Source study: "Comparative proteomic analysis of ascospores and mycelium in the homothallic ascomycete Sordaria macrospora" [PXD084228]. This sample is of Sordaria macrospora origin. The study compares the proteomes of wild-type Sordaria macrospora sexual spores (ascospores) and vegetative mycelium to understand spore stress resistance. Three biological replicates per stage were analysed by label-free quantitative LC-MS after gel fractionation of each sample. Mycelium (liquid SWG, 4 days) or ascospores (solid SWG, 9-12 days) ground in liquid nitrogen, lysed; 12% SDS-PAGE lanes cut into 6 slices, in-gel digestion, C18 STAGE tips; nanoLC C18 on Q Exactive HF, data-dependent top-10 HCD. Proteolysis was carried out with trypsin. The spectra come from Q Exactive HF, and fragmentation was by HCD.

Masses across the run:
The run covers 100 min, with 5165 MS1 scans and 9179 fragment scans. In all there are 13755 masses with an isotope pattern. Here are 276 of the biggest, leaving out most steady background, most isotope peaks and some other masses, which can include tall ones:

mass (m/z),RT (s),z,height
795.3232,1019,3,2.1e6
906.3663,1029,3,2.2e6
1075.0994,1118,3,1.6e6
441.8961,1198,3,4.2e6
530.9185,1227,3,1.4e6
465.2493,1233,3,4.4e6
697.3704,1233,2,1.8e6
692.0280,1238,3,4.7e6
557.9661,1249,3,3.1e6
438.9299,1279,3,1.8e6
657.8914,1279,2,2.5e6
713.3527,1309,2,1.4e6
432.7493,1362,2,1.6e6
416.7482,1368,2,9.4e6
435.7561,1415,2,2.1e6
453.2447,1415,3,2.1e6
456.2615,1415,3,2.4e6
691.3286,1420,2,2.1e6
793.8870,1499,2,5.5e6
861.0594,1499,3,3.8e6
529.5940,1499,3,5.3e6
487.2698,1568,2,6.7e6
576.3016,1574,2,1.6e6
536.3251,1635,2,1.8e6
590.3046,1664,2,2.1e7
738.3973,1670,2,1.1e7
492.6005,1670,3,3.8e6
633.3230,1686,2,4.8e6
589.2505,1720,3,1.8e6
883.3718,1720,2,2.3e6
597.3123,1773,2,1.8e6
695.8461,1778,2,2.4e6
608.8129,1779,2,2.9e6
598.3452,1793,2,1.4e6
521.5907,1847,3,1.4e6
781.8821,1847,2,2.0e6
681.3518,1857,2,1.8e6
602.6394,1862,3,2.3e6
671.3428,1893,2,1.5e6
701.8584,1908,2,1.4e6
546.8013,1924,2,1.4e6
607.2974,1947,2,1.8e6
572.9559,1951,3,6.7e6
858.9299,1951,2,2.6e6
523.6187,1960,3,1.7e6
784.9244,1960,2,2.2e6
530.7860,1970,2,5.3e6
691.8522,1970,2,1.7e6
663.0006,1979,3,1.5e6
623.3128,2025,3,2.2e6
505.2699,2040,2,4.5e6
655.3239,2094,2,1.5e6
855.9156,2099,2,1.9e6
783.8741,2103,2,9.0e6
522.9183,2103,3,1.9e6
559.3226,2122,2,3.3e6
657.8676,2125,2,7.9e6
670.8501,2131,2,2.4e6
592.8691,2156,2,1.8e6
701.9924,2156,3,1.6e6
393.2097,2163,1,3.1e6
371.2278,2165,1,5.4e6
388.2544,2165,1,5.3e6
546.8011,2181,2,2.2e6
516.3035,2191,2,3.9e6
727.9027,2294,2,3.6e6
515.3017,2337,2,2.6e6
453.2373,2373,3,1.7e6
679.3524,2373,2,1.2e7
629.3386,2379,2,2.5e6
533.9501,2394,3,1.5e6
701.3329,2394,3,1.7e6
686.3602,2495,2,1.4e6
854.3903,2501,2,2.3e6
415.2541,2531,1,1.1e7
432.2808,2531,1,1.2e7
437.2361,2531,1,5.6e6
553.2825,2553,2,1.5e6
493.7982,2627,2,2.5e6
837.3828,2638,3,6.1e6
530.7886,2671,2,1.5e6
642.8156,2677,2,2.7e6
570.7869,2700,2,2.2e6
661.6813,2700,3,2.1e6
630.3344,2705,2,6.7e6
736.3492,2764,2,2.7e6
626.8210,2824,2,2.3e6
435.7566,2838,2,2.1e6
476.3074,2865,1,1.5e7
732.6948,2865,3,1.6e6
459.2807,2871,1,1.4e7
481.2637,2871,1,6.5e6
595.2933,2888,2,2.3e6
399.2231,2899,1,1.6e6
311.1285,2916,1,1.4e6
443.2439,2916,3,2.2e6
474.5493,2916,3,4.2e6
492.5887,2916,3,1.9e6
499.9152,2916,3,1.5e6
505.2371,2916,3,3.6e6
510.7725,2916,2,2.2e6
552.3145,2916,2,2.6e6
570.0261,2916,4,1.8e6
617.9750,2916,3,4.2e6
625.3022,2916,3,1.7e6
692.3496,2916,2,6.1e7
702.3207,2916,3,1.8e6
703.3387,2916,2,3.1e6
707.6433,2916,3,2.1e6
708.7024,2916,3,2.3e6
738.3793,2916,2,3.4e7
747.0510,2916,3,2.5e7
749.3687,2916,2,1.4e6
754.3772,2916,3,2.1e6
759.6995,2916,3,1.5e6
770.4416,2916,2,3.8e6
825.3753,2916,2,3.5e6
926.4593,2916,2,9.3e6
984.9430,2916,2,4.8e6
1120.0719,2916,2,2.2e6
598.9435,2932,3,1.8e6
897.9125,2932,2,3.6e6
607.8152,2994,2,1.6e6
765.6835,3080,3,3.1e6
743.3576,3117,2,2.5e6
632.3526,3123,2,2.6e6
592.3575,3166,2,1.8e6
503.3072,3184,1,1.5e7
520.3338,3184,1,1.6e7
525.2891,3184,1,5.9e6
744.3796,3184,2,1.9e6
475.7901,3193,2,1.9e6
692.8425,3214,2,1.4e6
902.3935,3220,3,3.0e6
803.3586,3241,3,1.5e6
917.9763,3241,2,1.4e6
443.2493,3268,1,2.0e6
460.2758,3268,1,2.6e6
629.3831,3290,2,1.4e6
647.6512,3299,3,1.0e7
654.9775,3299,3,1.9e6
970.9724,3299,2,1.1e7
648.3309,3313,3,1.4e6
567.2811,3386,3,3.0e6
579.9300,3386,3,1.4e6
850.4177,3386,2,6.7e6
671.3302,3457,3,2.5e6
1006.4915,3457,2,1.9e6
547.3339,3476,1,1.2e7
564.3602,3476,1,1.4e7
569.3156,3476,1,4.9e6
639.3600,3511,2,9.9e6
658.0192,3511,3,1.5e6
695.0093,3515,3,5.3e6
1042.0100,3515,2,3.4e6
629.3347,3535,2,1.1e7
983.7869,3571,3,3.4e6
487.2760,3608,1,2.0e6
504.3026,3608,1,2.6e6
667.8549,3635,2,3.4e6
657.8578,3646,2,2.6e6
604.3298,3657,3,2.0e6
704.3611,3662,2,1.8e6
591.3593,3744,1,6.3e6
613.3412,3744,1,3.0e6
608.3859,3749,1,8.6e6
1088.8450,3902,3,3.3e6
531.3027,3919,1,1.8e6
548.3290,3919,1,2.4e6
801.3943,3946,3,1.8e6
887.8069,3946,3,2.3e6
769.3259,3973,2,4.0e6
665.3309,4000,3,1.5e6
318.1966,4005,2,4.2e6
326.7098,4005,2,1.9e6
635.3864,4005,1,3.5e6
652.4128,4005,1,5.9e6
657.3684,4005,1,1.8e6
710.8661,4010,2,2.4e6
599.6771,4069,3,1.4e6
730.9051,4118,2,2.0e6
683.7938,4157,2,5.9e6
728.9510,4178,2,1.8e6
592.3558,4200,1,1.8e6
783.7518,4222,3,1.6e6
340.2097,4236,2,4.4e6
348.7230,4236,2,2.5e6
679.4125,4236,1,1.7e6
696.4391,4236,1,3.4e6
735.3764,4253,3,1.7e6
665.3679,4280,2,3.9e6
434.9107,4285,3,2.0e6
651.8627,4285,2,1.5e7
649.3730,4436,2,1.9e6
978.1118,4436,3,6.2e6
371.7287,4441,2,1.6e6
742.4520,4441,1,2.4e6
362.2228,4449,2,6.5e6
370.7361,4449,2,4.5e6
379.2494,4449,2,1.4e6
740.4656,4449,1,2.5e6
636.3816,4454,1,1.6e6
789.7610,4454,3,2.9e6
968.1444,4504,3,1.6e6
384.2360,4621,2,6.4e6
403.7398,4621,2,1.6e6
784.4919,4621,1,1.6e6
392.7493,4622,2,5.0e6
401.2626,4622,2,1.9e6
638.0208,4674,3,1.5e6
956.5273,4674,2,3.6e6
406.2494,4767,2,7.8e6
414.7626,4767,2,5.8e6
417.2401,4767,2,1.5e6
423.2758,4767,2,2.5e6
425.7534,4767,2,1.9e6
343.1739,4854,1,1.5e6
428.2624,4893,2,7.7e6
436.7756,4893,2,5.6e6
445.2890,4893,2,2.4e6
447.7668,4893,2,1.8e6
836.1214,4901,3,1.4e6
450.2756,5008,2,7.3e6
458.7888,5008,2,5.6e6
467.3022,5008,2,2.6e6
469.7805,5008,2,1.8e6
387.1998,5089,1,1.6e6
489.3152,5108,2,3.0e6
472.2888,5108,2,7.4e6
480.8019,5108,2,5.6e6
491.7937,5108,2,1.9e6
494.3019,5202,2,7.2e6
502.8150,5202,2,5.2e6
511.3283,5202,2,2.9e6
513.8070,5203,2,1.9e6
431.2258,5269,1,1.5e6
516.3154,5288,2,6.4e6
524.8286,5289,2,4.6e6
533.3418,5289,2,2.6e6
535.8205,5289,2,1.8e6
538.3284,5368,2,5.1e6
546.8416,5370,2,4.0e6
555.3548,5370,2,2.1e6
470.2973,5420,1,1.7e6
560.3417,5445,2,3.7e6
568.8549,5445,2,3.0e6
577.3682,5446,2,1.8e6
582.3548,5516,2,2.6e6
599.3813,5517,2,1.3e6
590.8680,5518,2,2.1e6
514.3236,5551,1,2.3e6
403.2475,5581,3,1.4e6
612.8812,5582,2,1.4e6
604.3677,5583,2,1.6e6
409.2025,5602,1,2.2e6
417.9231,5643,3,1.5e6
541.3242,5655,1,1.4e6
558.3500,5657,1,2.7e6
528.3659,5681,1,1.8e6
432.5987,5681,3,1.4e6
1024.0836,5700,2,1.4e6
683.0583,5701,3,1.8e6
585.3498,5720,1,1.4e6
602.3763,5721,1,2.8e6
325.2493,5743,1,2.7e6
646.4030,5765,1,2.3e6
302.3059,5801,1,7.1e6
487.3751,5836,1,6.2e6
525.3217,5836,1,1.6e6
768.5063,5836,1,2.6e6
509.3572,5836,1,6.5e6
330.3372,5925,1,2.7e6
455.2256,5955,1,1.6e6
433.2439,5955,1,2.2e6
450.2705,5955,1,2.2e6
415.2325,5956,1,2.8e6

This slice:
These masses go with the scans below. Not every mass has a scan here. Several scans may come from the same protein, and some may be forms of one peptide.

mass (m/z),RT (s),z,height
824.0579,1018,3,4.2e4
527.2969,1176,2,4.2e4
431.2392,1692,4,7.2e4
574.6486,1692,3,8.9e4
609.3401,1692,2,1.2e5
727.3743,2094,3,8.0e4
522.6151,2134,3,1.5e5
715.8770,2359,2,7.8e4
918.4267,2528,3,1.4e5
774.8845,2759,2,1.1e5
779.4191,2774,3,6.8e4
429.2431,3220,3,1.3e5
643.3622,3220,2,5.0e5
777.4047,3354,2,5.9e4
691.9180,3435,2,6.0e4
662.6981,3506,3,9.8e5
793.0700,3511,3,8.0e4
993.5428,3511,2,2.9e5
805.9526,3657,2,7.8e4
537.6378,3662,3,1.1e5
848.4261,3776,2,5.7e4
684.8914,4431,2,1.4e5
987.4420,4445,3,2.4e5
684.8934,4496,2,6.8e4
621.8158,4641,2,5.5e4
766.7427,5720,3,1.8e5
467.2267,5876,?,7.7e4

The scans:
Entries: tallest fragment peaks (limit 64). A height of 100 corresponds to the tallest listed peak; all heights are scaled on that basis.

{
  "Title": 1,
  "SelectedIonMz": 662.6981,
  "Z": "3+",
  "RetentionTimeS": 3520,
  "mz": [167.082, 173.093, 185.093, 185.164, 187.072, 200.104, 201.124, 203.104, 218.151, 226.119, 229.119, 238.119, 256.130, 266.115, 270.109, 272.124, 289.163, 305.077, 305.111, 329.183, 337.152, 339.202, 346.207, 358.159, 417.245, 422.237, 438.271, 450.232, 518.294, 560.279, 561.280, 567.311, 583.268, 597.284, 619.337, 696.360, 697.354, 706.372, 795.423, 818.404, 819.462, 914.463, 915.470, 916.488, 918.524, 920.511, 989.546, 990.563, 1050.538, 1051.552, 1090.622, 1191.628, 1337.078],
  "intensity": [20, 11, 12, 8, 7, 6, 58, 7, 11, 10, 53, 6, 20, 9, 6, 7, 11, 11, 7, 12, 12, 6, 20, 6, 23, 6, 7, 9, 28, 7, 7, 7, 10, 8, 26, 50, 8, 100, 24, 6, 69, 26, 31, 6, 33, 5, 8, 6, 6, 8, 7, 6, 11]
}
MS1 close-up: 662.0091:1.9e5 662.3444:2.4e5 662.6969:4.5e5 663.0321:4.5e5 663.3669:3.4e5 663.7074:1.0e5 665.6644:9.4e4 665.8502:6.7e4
Fragment ions: int TA at 173.093, int TT-H2O at 185.093, int EG at 187.072, int AQ at 200.104, a2 at 201.124, int TT at 203.104, y2 at 218.151, int GPA at 226.119, b2 at 229.119, y3-NH3 at 329.183, int GPAL at 339.202, y3 at 346.207, b3 at 358.159, y4 at 417.245, y5 at 518.294, b6 at 583.268, y6 at 619.337, b7 at 696.360, y7 at 706.372, b8 at 795.423, y8 at 819.462, y9 at 918.524, y10 at 989.546, b11-H2O at 1050.538, y11 at 1090.622
Shortlist:
1. VEEGPALVTTAVLSTTAQAK - confident
Source protein: 26S proteasome regulatory subunit RPN2 (SMACR_08623, A0A8S8ZDR2)

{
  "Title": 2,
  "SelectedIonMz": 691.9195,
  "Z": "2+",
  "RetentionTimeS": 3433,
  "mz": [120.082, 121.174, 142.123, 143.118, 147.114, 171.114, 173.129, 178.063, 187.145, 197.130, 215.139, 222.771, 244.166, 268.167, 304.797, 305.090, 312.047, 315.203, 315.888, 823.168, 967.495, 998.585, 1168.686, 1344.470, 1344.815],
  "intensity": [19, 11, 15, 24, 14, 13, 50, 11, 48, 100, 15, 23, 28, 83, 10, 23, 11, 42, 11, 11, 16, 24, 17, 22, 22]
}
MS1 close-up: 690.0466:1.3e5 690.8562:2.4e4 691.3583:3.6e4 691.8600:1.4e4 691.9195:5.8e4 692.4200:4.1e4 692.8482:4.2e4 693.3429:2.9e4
Fragment ions: int AV-CO at 143.118, y1 at 147.114, int AV at 171.114, a2 at 187.145, b2-H2O at 197.130, b2 at 215.139, y2 at 244.166, b3-H2O at 268.167, y3 at 315.203, y9 at 998.585, y11 at 1168.686
Shortlist:
1. LTAVSQLELLAPK - fairly confident
Source protein: Spo76 protein (SPO76, Q9UVY6)

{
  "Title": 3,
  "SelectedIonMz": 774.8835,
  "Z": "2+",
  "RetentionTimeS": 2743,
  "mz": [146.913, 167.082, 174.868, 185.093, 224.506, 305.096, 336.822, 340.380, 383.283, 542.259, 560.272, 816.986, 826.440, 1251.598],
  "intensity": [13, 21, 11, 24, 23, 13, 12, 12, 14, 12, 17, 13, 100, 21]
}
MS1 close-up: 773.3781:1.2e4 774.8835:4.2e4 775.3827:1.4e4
Fragment ions: b2-H2O at 167.082, b2 at 185.093, b5-H2O at 542.259, b5 at 560.272, y7 at 826.440, y10 at 1251.598
Shortlist:
1. PSLFDYPPEQEVK - fairly confident
Source protein: 26S proteasome regulatory subunit RPN2 (SMACR_08623, A0A8S8ZDR2)

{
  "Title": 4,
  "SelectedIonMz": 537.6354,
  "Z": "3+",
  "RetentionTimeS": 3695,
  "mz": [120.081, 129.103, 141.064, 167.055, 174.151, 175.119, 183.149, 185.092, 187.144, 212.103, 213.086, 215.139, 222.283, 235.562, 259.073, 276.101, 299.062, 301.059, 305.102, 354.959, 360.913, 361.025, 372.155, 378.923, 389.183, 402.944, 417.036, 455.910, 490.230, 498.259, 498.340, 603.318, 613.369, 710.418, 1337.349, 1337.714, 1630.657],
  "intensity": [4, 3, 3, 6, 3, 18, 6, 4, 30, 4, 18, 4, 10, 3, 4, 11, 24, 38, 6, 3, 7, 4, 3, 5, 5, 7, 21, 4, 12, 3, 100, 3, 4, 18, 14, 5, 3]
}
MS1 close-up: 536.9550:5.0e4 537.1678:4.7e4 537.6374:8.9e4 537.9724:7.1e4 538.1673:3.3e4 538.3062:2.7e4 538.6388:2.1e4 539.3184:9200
Fragment ions: y1 at 175.119, int PD-CO at 185.092, a2 at 187.144, int NP at 212.103, int PD at 213.086, b2 at 215.139, int QM[+15.9949] at 276.101, int IQM[+15.9949] at 389.183, b4 at 490.230, y4 at 498.340, b5 at 603.318, y5 at 613.369, y6 at 710.418
Shortlist:
1. TIQM[+15.9949]LLANPDPILR - confident
Source protein: 26S proteasome regulatory subunit RPN2 (SMACR_08623, A0A8S8ZDR2)

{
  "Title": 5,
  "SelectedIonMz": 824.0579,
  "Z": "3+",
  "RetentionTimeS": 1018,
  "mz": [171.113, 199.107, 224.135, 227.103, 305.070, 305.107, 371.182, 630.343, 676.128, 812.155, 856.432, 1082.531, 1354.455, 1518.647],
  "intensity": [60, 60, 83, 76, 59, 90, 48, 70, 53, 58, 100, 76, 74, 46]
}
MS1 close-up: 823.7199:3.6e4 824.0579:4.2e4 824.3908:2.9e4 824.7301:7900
Fragment ions: b2 at 171.113, y5 at 630.343, y7 at 856.432, y9 at 1082.531
Shortlist:
1. AVEEDKEVETAGEPEPEPEKEK isolated at M+1 - tentative
Source protein: Histone deacetylation protein Rxt3 (SMACR_08128, A0A8S8ZF72), if the peptide is right

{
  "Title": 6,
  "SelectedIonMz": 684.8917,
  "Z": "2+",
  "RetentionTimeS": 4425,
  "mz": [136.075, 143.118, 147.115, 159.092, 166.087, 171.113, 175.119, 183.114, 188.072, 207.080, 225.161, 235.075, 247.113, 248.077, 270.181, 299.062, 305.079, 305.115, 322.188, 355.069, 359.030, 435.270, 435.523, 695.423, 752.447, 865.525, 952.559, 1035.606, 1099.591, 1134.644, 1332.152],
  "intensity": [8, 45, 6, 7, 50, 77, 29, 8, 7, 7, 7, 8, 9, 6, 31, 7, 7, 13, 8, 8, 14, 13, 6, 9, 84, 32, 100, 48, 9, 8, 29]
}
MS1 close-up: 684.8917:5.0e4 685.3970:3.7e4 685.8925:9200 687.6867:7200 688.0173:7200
Fragment ions: a2 at 143.118, b2 at 171.113, y1 at 175.119, int M[+15.9949]S-CO at 207.080, int M[+15.9949]S at 235.075, int VM[+15.9949] at 247.113, b3 at 270.181, y2 at 322.188, y3 at 435.270, y5 at 695.423, y6 at 752.447, y7 at 865.525, y8 at 952.559, y9 at 1099.591
Shortlist:
1. VAVM[+15.9949]SLGFILFR - confident
Source protein: 26S proteasome regulatory subunit RPN2 (SMACR_08623, A0A8S8ZDR2)

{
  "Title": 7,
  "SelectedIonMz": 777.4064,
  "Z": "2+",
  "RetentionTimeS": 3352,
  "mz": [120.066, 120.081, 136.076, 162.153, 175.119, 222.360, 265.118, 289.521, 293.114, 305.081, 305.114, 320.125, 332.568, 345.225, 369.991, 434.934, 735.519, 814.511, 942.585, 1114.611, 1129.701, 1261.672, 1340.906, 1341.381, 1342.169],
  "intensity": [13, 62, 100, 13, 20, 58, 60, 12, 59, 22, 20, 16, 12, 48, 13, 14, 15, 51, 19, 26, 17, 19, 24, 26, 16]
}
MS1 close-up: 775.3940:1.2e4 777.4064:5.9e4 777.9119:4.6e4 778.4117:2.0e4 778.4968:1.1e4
Fragment ions: Imm-F at 120.081, Imm-Y at 136.076, y1 at 175.119, a2 at 265.118, b2 at 293.114, int FGD at 320.125, y3 at 345.225, y8 at 814.511, y9 at 942.585, y11 at 1114.611, y12 at 1261.672
Shortlist:
1. YEFGDQGSILVAVR - fairly confident
Source protein: Vacuolar protein sorting/targeting protein 10 (SMACR_04327, A0A8S9A505)

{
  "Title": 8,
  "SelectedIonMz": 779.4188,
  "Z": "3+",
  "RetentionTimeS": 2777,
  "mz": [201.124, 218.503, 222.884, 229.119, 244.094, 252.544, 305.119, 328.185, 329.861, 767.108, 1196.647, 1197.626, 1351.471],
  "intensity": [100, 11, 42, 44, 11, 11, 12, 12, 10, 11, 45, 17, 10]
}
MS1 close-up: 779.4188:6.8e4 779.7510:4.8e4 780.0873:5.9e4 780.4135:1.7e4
Fragment ions: a2 at 201.124, b2 at 229.119, int DQ at 244.094, b3 at 328.185, y11 at 1196.647
Shortlist:
1. DLVDQAPTATKPNDPIVAETLK - tentative
Source protein: Spo76 protein (SPO76, Q9UVY6), if the peptide is right

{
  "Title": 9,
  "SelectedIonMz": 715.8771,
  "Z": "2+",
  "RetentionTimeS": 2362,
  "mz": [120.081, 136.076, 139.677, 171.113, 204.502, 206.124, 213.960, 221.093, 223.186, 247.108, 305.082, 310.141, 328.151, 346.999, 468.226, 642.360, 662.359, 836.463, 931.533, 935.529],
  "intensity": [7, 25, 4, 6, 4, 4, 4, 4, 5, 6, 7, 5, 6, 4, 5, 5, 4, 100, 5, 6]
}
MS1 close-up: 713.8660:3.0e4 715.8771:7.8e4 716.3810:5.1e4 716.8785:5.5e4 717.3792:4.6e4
Fragment ions: Imm-F at 120.081, Imm-Y at 136.076, int AV at 171.113, int GY at 221.093, y5 at 642.360, y7 at 836.463, y8 at 935.529
Shortlist:
1. FGYGAVPPPQIER - fairly confident
Source protein: Protein transport protein sec16 (SMACR_02664, A0A8S9A4I7)

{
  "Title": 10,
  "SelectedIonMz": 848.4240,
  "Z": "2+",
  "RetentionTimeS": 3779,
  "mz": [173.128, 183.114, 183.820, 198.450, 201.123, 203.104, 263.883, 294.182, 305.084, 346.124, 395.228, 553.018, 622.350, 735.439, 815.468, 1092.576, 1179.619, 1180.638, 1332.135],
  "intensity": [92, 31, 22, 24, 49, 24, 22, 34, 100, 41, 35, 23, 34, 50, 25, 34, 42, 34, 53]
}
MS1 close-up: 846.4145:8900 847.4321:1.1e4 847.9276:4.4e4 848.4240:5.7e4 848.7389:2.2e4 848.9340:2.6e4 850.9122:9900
Fragment ions: a2 at 173.128, b2-H2O at 183.114, b2 at 201.123, y2 at 294.182, int TED at 346.124, y3 at 395.228, y5 at 622.350, y6 at 735.439, y9 at 1092.576, y10 at 1179.619
Shortlist:
1. VTEDASDEILNLTFK isolated at M+1 - confident
Source protein: Spo76 protein (SPO76, Q9UVY6)

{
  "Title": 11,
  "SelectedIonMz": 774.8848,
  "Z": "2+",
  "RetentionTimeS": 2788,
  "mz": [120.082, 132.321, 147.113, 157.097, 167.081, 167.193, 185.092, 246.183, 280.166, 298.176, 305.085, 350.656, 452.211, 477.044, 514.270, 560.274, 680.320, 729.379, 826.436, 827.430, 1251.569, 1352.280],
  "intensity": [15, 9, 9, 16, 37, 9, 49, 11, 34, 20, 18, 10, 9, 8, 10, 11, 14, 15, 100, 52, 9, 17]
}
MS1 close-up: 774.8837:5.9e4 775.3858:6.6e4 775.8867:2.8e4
The same precursor as scan 3. The peaks in common include scan 3's b2, b5 and y7.
Fragment ions: Imm-F at 120.082, y1 at 147.113, a2 at 157.097, b2-H2O at 167.081, b2 at 185.092, y2 at 246.183, b3-H2O at 280.166, b3 at 298.176, b5 at 560.274, y6 at 729.379, y7 at 826.436, y10 at 1251.569
Shortlist:
1. PSLFDYPPEQEVK - confident
Source protein: 26S proteasome regulatory subunit RPN2 (SMACR_08623, A0A8S8ZDR2)

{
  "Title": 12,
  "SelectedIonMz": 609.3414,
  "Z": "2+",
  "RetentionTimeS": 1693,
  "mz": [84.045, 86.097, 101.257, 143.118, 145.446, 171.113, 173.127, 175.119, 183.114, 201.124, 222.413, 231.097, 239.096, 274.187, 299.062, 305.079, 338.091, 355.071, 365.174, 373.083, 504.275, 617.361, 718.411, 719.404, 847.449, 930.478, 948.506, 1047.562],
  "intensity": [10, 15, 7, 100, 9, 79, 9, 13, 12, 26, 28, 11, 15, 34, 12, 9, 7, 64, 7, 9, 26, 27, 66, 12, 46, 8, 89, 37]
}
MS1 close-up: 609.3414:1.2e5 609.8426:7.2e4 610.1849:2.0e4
Fragment ions: Imm-E-H2O at 84.045, Imm-L/I at 86.097, a2 at 143.118, b2 at 171.113, int VT-CO at 173.127, y1 at 175.119, int VT-H2O at 183.114, int VT at 201.124, int TE at 231.097, y2 at 274.187, y4 at 504.275, y5 at 617.361, y6 at 718.411, y7 at 847.449, y8-H2O at 930.478, y8 at 948.506, y9 at 1047.562
Shortlist:
1. AVVTETITEVR - confident
Source protein: Histone deacetylation protein Rxt3 (SMACR_08128, A0A8S8ZF72)

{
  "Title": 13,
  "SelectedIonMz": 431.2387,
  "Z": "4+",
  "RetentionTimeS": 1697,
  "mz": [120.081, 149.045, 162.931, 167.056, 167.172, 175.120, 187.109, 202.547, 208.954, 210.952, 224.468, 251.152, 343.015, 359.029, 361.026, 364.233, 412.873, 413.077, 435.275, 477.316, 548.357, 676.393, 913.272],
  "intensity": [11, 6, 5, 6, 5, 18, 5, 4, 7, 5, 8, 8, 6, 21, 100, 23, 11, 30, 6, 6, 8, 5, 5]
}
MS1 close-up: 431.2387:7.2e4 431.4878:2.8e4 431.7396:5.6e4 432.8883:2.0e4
Fragment ions: y1 at 175.120, b3 at 364.233, b4 at 477.316, b5 at 548.357
Shortlist:
1. LLHLAVSDVNDDVRR - fairly confident
Source protein: 26S proteasome regulatory subunit RPN2 (SMACR_08623, A0A8S8ZDR2)

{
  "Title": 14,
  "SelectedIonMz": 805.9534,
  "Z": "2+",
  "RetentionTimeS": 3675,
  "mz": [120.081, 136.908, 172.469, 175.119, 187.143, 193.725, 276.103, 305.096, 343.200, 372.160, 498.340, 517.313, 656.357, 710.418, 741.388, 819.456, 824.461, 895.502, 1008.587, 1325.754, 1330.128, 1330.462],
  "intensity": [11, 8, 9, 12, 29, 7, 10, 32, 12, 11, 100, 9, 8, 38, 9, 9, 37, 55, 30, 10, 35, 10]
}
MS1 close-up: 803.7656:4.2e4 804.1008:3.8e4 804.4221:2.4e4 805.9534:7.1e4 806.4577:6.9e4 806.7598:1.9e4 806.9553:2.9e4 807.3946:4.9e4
The same neutral mass as scan 4, in a different charge state and at about the same time. Recurring here: that scan's y1, y4 and y6.
Fragment ions: y1 at 175.119, a2 at 187.143, int QM[+15.9949] at 276.103, b3 at 343.200, y4 at 498.340, y6 at 710.418, y7 at 824.461, y8 at 895.502, y9 at 1008.587
Shortlist:
1. TIQM[+15.9949]LLANPDPILR - confident
Source protein: 26S proteasome regulatory subunit RPN2 (SMACR_08623, A0A8S8ZDR2)

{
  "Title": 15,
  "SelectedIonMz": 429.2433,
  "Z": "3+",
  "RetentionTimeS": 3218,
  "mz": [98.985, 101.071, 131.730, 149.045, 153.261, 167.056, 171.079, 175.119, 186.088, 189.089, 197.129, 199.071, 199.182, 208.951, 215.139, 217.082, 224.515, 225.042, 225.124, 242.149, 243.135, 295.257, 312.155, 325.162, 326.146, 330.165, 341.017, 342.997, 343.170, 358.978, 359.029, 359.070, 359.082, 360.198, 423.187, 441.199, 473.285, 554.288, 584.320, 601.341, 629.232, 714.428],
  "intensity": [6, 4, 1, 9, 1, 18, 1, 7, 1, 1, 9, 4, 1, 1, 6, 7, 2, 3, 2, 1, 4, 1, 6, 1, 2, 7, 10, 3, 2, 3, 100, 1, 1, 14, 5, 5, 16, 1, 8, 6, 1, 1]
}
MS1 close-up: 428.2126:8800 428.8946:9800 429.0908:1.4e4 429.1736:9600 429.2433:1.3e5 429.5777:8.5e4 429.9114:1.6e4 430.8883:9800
Fragment ions: Imm-Q at 101.071, y1 at 175.119, a2 at 215.139, b2-H2O at 225.124, b2 at 243.135, b3-H2O at 312.155, b3 at 330.165, y3-NH3 at 343.170, y3 at 360.198, b4-H2O at 441.199, y4 at 473.285, b5-H2O at 554.288, y5-NH3 at 584.320, y5 at 601.341, y6 at 714.428
Shortlist:
1. ELSELLQLGQR - confident
Source protein: 26S proteasome regulatory subunit RPN2 (SMACR_08623, A0A8S8ZDR2)

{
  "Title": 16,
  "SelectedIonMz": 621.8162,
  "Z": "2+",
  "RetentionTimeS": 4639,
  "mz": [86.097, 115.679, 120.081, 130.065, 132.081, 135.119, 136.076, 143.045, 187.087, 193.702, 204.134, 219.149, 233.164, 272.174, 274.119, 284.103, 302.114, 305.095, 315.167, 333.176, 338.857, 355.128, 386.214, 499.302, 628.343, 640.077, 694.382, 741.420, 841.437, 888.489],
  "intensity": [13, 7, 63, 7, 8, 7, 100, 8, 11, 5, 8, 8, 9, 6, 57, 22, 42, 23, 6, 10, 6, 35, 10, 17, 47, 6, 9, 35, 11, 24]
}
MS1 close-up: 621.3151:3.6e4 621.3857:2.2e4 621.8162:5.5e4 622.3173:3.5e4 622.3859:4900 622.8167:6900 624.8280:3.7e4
Fragment ions: Imm-L/I at 86.097, Imm-F at 120.081, y2 at 204.134, a2 at 274.119, b2-H2O at 284.103, b2 at 302.114, y3-H2O at 315.167, y3 at 333.176, y6 at 694.382, y7 at 841.437
Shortlist:
1. DWVFFLTEGK isolated at M+1 - confident
Source protein: Vacuolar protein sorting/targeting protein 10 (SMACR_04327, A0A8S9A505)

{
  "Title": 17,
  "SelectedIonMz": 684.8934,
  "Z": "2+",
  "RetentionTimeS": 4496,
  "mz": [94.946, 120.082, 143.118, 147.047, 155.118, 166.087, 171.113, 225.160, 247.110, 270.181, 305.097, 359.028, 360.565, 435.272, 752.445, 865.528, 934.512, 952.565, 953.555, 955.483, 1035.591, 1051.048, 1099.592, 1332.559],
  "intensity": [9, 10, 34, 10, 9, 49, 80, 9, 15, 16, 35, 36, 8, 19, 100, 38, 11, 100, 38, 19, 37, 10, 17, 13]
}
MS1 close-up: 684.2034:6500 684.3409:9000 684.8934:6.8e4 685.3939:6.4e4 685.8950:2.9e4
The same precursor as scan 6. The peaks in common include scan 6's b2, b3, y3, y6, y7, y8 and y9.
Fragment ions: Imm-F at 120.082, a2 at 143.118, b2 at 171.113, int VM[+15.9949] at 247.110, b3 at 270.181, y3 at 435.272, y6 at 752.445, y7 at 865.528, b9 at 934.512, y8 at 952.565, y9 at 1099.592
Shortlist:
1. VAVM[+15.9949]SLGFILFR - confident
Source protein: 26S proteasome regulatory subunit RPN2 (SMACR_08623, A0A8S8ZDR2)

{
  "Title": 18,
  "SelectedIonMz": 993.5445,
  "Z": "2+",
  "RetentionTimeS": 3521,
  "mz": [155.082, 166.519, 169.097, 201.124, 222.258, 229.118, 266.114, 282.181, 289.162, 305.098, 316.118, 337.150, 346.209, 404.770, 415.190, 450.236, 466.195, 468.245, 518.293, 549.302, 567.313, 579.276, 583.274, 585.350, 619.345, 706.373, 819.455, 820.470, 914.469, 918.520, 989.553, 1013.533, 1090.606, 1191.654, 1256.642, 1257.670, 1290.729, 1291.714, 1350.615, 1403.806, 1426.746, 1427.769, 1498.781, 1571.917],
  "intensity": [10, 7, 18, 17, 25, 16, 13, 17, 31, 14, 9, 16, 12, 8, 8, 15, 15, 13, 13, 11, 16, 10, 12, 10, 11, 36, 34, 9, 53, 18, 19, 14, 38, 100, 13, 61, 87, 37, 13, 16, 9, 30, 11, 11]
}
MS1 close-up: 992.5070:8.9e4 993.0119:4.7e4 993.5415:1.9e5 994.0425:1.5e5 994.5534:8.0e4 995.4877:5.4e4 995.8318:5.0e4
The same neutral mass as scan 1, at another charge and at about the same time. Recurring here: scan 1's y3, y5, y6, y7, y8, y9, y10 and y11.
Fragment ions: int GP at 155.082, int PA at 169.097, a2 at 201.124, b2 at 229.118, int PAL at 282.181, y3 at 346.209, b4 at 415.190, y5 at 518.293, b6 at 583.274, y6 at 619.345, y7 at 706.373, y8 at 819.455, y9 at 918.520, y10 at 989.553, y11 at 1090.606, y12 at 1191.654, y13 at 1290.729, y14 at 1403.806, y16 at 1571.917
Shortlist:
1. VEEGPALVTTAVLSTTAQAK - confident
Source protein: 26S proteasome regulatory subunit RPN2 (SMACR_08623, A0A8S8ZDR2)

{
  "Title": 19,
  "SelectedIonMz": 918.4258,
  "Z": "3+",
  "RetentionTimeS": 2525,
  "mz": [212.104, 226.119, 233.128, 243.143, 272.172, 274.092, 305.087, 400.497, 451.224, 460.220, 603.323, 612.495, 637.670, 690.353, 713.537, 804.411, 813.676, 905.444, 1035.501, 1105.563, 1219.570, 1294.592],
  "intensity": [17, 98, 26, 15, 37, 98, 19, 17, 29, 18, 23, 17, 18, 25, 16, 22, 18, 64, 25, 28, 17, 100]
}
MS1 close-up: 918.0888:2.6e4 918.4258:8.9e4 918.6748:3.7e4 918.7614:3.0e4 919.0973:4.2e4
Fragment ions: int APG at 226.119, y2 at 272.172, b5 at 460.220, y5 at 603.323, y6 at 690.353, y7 at 804.411, y8 at 905.444, y11 at 1294.592
Shortlist:
1. YAPGAPQPSTPNYNPYETNSPYAPR isolated at M+1 - tentative
2. YAPGAPQPSTPNYN[+0.9840]PYETNSPYAPR - doubtful
3. YAPGAPQPSTPN[+0.9840]YNPYETNSPYAPR - doubtful
Source protein: Protein transport protein sec16 (SMACR_02664, A0A8S9A4I7)

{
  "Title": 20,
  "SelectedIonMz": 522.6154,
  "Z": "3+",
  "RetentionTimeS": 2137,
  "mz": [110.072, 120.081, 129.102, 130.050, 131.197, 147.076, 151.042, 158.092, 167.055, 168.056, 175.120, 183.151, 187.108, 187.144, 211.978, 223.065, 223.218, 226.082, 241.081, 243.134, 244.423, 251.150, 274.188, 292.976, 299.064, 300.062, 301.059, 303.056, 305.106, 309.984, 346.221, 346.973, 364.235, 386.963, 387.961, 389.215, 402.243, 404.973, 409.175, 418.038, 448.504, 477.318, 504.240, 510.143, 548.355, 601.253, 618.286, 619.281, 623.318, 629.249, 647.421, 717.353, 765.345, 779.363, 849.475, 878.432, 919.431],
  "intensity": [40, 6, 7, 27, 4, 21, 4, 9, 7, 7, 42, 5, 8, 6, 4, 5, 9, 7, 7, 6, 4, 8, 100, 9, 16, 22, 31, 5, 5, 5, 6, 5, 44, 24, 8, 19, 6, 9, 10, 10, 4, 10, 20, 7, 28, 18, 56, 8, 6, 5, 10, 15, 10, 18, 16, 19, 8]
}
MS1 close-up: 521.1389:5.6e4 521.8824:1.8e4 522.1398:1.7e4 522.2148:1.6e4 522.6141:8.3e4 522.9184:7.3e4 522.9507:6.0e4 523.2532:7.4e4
Relative to scan 13, the neutral mass is about 156.10 Da lighter. Recurring here: that scan's b3, b4, b5 and y1.
Fragment ions: Imm-H at 110.072, y1-NH3 at 158.092, y1 at 175.120, int VS at 187.108, int LH at 251.150, y2 at 274.188, b3-H2O at 346.221, b3 at 364.235, y3 at 389.215, b4 at 477.318, y4 at 504.240, b5 at 548.355, y5-NH3 at 601.253, y5 at 618.286, b6 at 647.421, y6 at 717.353, b8 at 849.475
Shortlist:
1. LLHLAVSDVNDDVR - confident
Source protein: 26S proteasome regulatory subunit RPN2 (SMACR_08623, A0A8S8ZDR2)

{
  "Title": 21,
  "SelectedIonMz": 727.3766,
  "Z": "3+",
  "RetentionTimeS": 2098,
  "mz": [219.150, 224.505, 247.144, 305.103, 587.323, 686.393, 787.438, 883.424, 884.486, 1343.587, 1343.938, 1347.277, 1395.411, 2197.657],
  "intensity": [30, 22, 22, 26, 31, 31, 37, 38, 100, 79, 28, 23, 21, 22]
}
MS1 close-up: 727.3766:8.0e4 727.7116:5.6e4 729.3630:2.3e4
Fragment ions: a2 at 219.150, b2 at 247.144, y5 at 587.323, y6 at 686.393, y7 at 787.438, b8 at 883.424, y8 at 884.486
Shortlist:
1. VFVEHDGVLEGNPTVNQAVR - fairly confident
Source protein: Protein transport protein sec16 (SMACR_02664, A0A8S9A4I7)

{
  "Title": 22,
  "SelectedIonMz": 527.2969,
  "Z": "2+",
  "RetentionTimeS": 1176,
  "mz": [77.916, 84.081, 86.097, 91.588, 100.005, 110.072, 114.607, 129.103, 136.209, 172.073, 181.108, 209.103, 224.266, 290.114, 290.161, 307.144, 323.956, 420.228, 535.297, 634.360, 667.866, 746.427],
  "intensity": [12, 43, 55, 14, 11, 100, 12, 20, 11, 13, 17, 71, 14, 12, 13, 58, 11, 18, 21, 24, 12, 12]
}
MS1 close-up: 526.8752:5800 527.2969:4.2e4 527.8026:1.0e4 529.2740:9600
Fragment ions: Imm-K-NH3 at 84.081, Imm-L/I at 86.097, Imm-H at 110.072, y1-H2O at 129.103, a2 at 181.108, b2 at 209.103, y2-NH3 at 290.114, b3-H2O at 290.161, y2 at 307.144, y3 at 420.228, b5 at 535.297, y6 at 746.427
Shortlist:
1. HAVNIVLC[+57.0215]K - confident
Source protein: Spo76 protein (SPO76, Q9UVY6)

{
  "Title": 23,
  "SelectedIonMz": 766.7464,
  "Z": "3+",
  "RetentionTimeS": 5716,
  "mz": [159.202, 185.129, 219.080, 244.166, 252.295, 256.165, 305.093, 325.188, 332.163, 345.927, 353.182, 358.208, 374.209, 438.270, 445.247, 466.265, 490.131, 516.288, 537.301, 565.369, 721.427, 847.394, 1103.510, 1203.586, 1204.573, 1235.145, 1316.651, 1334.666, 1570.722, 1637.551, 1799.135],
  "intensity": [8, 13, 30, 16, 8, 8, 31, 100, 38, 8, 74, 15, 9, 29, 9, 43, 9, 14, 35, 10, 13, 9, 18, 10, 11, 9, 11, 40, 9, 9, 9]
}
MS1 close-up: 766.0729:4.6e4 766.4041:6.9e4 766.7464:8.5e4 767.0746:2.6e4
Fragment ions: y2 at 244.166, int ALA at 256.165, b4-H2O at 353.182, y3 at 358.208, b5-H2O at 466.265, b6-H2O at 537.301, b8-H2O at 721.427, y7 at 847.394, y9 at 1103.510
Shortlist:
1. Q[+0.9840]GALIALAMILVQQNEVM[+15.9949]NPK - tentative
2. QGALIALAMILVQQNEVM[+15.9949]NPK isolated at M+1 - doubtful
Source protein: 26S proteasome regulatory subunit RPN2 (SMACR_08623, A0A8S8ZDR2), if the peptide is right

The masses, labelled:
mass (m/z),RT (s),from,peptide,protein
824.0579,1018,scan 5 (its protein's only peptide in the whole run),AVEEDKEVETAGEPEPEPEKEK isolated at M+1 (uncertain),"Histone deacetylation protein Rxt3 (A0A8S8ZF72), if the peptide is right (rests on one peptide)"
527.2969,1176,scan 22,HAVNIVLC[+57.0215]K,SPO76
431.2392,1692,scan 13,LLHLAVSDVNDDVRR,26S proteasome regulatory subunit RPN2 (A0A8S8ZDR2)
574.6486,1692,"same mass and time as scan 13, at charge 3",LLHLAVSDVNDDVRR,26S proteasome regulatory subunit RPN2 (A0A8S8ZDR2)
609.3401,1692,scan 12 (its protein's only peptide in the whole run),AVVTETITEVR,Histone deacetylation protein Rxt3 (A0A8S8ZF72) (rests on one peptide)
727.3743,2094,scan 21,VFVEHDGVLEGNPTVNQAVR,Protein transport protein sec16 (A0A8S9A4I7)
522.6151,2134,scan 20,LLHLAVSDVNDDVR,26S proteasome regulatory subunit RPN2 (A0A8S8ZDR2)
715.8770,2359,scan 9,FGYGAVPPPQIER,Protein transport protein sec16 (A0A8S9A4I7)
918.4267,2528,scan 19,YAPGAPQPSTPNYNPYETNSPYAPR isolated at M+1 (uncertain),Protein transport protein sec16 (A0A8S9A4I7)
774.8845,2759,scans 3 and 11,PSLFDYPPEQEVK,26S proteasome regulatory subunit RPN2 (A0A8S8ZDR2)
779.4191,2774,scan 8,DLVDQAPTATKPNDPIVAETLK (uncertain),"SPO76, if the peptide is right"
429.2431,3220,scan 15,ELSELLQLGQR,26S proteasome regulatory subunit RPN2 (A0A8S8ZDR2)
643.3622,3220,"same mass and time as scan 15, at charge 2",ELSELLQLGQR,26S proteasome regulatory subunit RPN2 (A0A8S8ZDR2)
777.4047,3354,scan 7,YEFGDQGSILVAVR,Vacuolar protein sorting/targeting protein 10 (A0A8S9A505)
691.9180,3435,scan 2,LTAVSQLELLAPK,SPO76
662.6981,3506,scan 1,VEEGPALVTTAVLSTTAQAK,26S proteasome regulatory subunit RPN2 (A0A8S8ZDR2)
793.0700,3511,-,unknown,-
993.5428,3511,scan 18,VEEGPALVTTAVLSTTAQAK,26S proteasome regulatory subunit RPN2 (A0A8S8ZDR2)
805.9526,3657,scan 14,TIQM[+15.9949]LLANPDPILR,26S proteasome regulatory subunit RPN2 (A0A8S8ZDR2)
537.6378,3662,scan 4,TIQM[+15.9949]LLANPDPILR,26S proteasome regulatory subunit RPN2 (A0A8S8ZDR2)
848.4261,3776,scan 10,VTEDASDEILNLTFK isolated at M+1,SPO76
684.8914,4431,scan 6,VAVM[+15.9949]SLGFILFR,26S proteasome regulatory subunit RPN2 (A0A8S8ZDR2)
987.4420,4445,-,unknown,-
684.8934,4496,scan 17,VAVM[+15.9949]SLGFILFR,26S proteasome regulatory subunit RPN2 (A0A8S8ZDR2)
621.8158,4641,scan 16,DWVFFLTEGK isolated at M+1,Vacuolar protein sorting/targeting protein 10 (A0A8S9A505)
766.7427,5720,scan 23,Q[+0.9840]GALIALAMILVQQNEVM[+15.9949]NPK (only a guess),"26S proteasome regulatory subunit RPN2 (A0A8S8ZDR2), if the peptide is right"
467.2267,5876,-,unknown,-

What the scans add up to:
- Scans 1, 3, 4, 6, 11, 13, 14, 15, 17, 18 and 20: 7 peptides of 26S proteasome regulatory subunit RPN2 (SMACR_08623, A0A8S8ZDR2). These scans cover residues 644-657, 680-706, 886-918 and 1098-1108 of its 1177 residues. Scan 23 may belong here too.
- Scans 2, 10 and 22: 3 peptides of Spo76 protein (SPO76, Q9UVY6). These scans cover residues 876-884 and 915-942 of its 1596 residues. Scan 8 may belong here too.
- Scans 7 and 16: 2 peptides of Vacuolar protein sorting/targeting protein 10 (SMACR_04327, A0A8S9A505). These scans cover residues 468-481 and 779-788 of its 1525 residues.
- Scans 9, 19 and 21: 3 peptides of Protein transport protein sec16 (SMACR_02664, A0A8S9A4I7). These scans cover residues 594-606, 1168-1187 and 1608-1632 of its 1859 residues.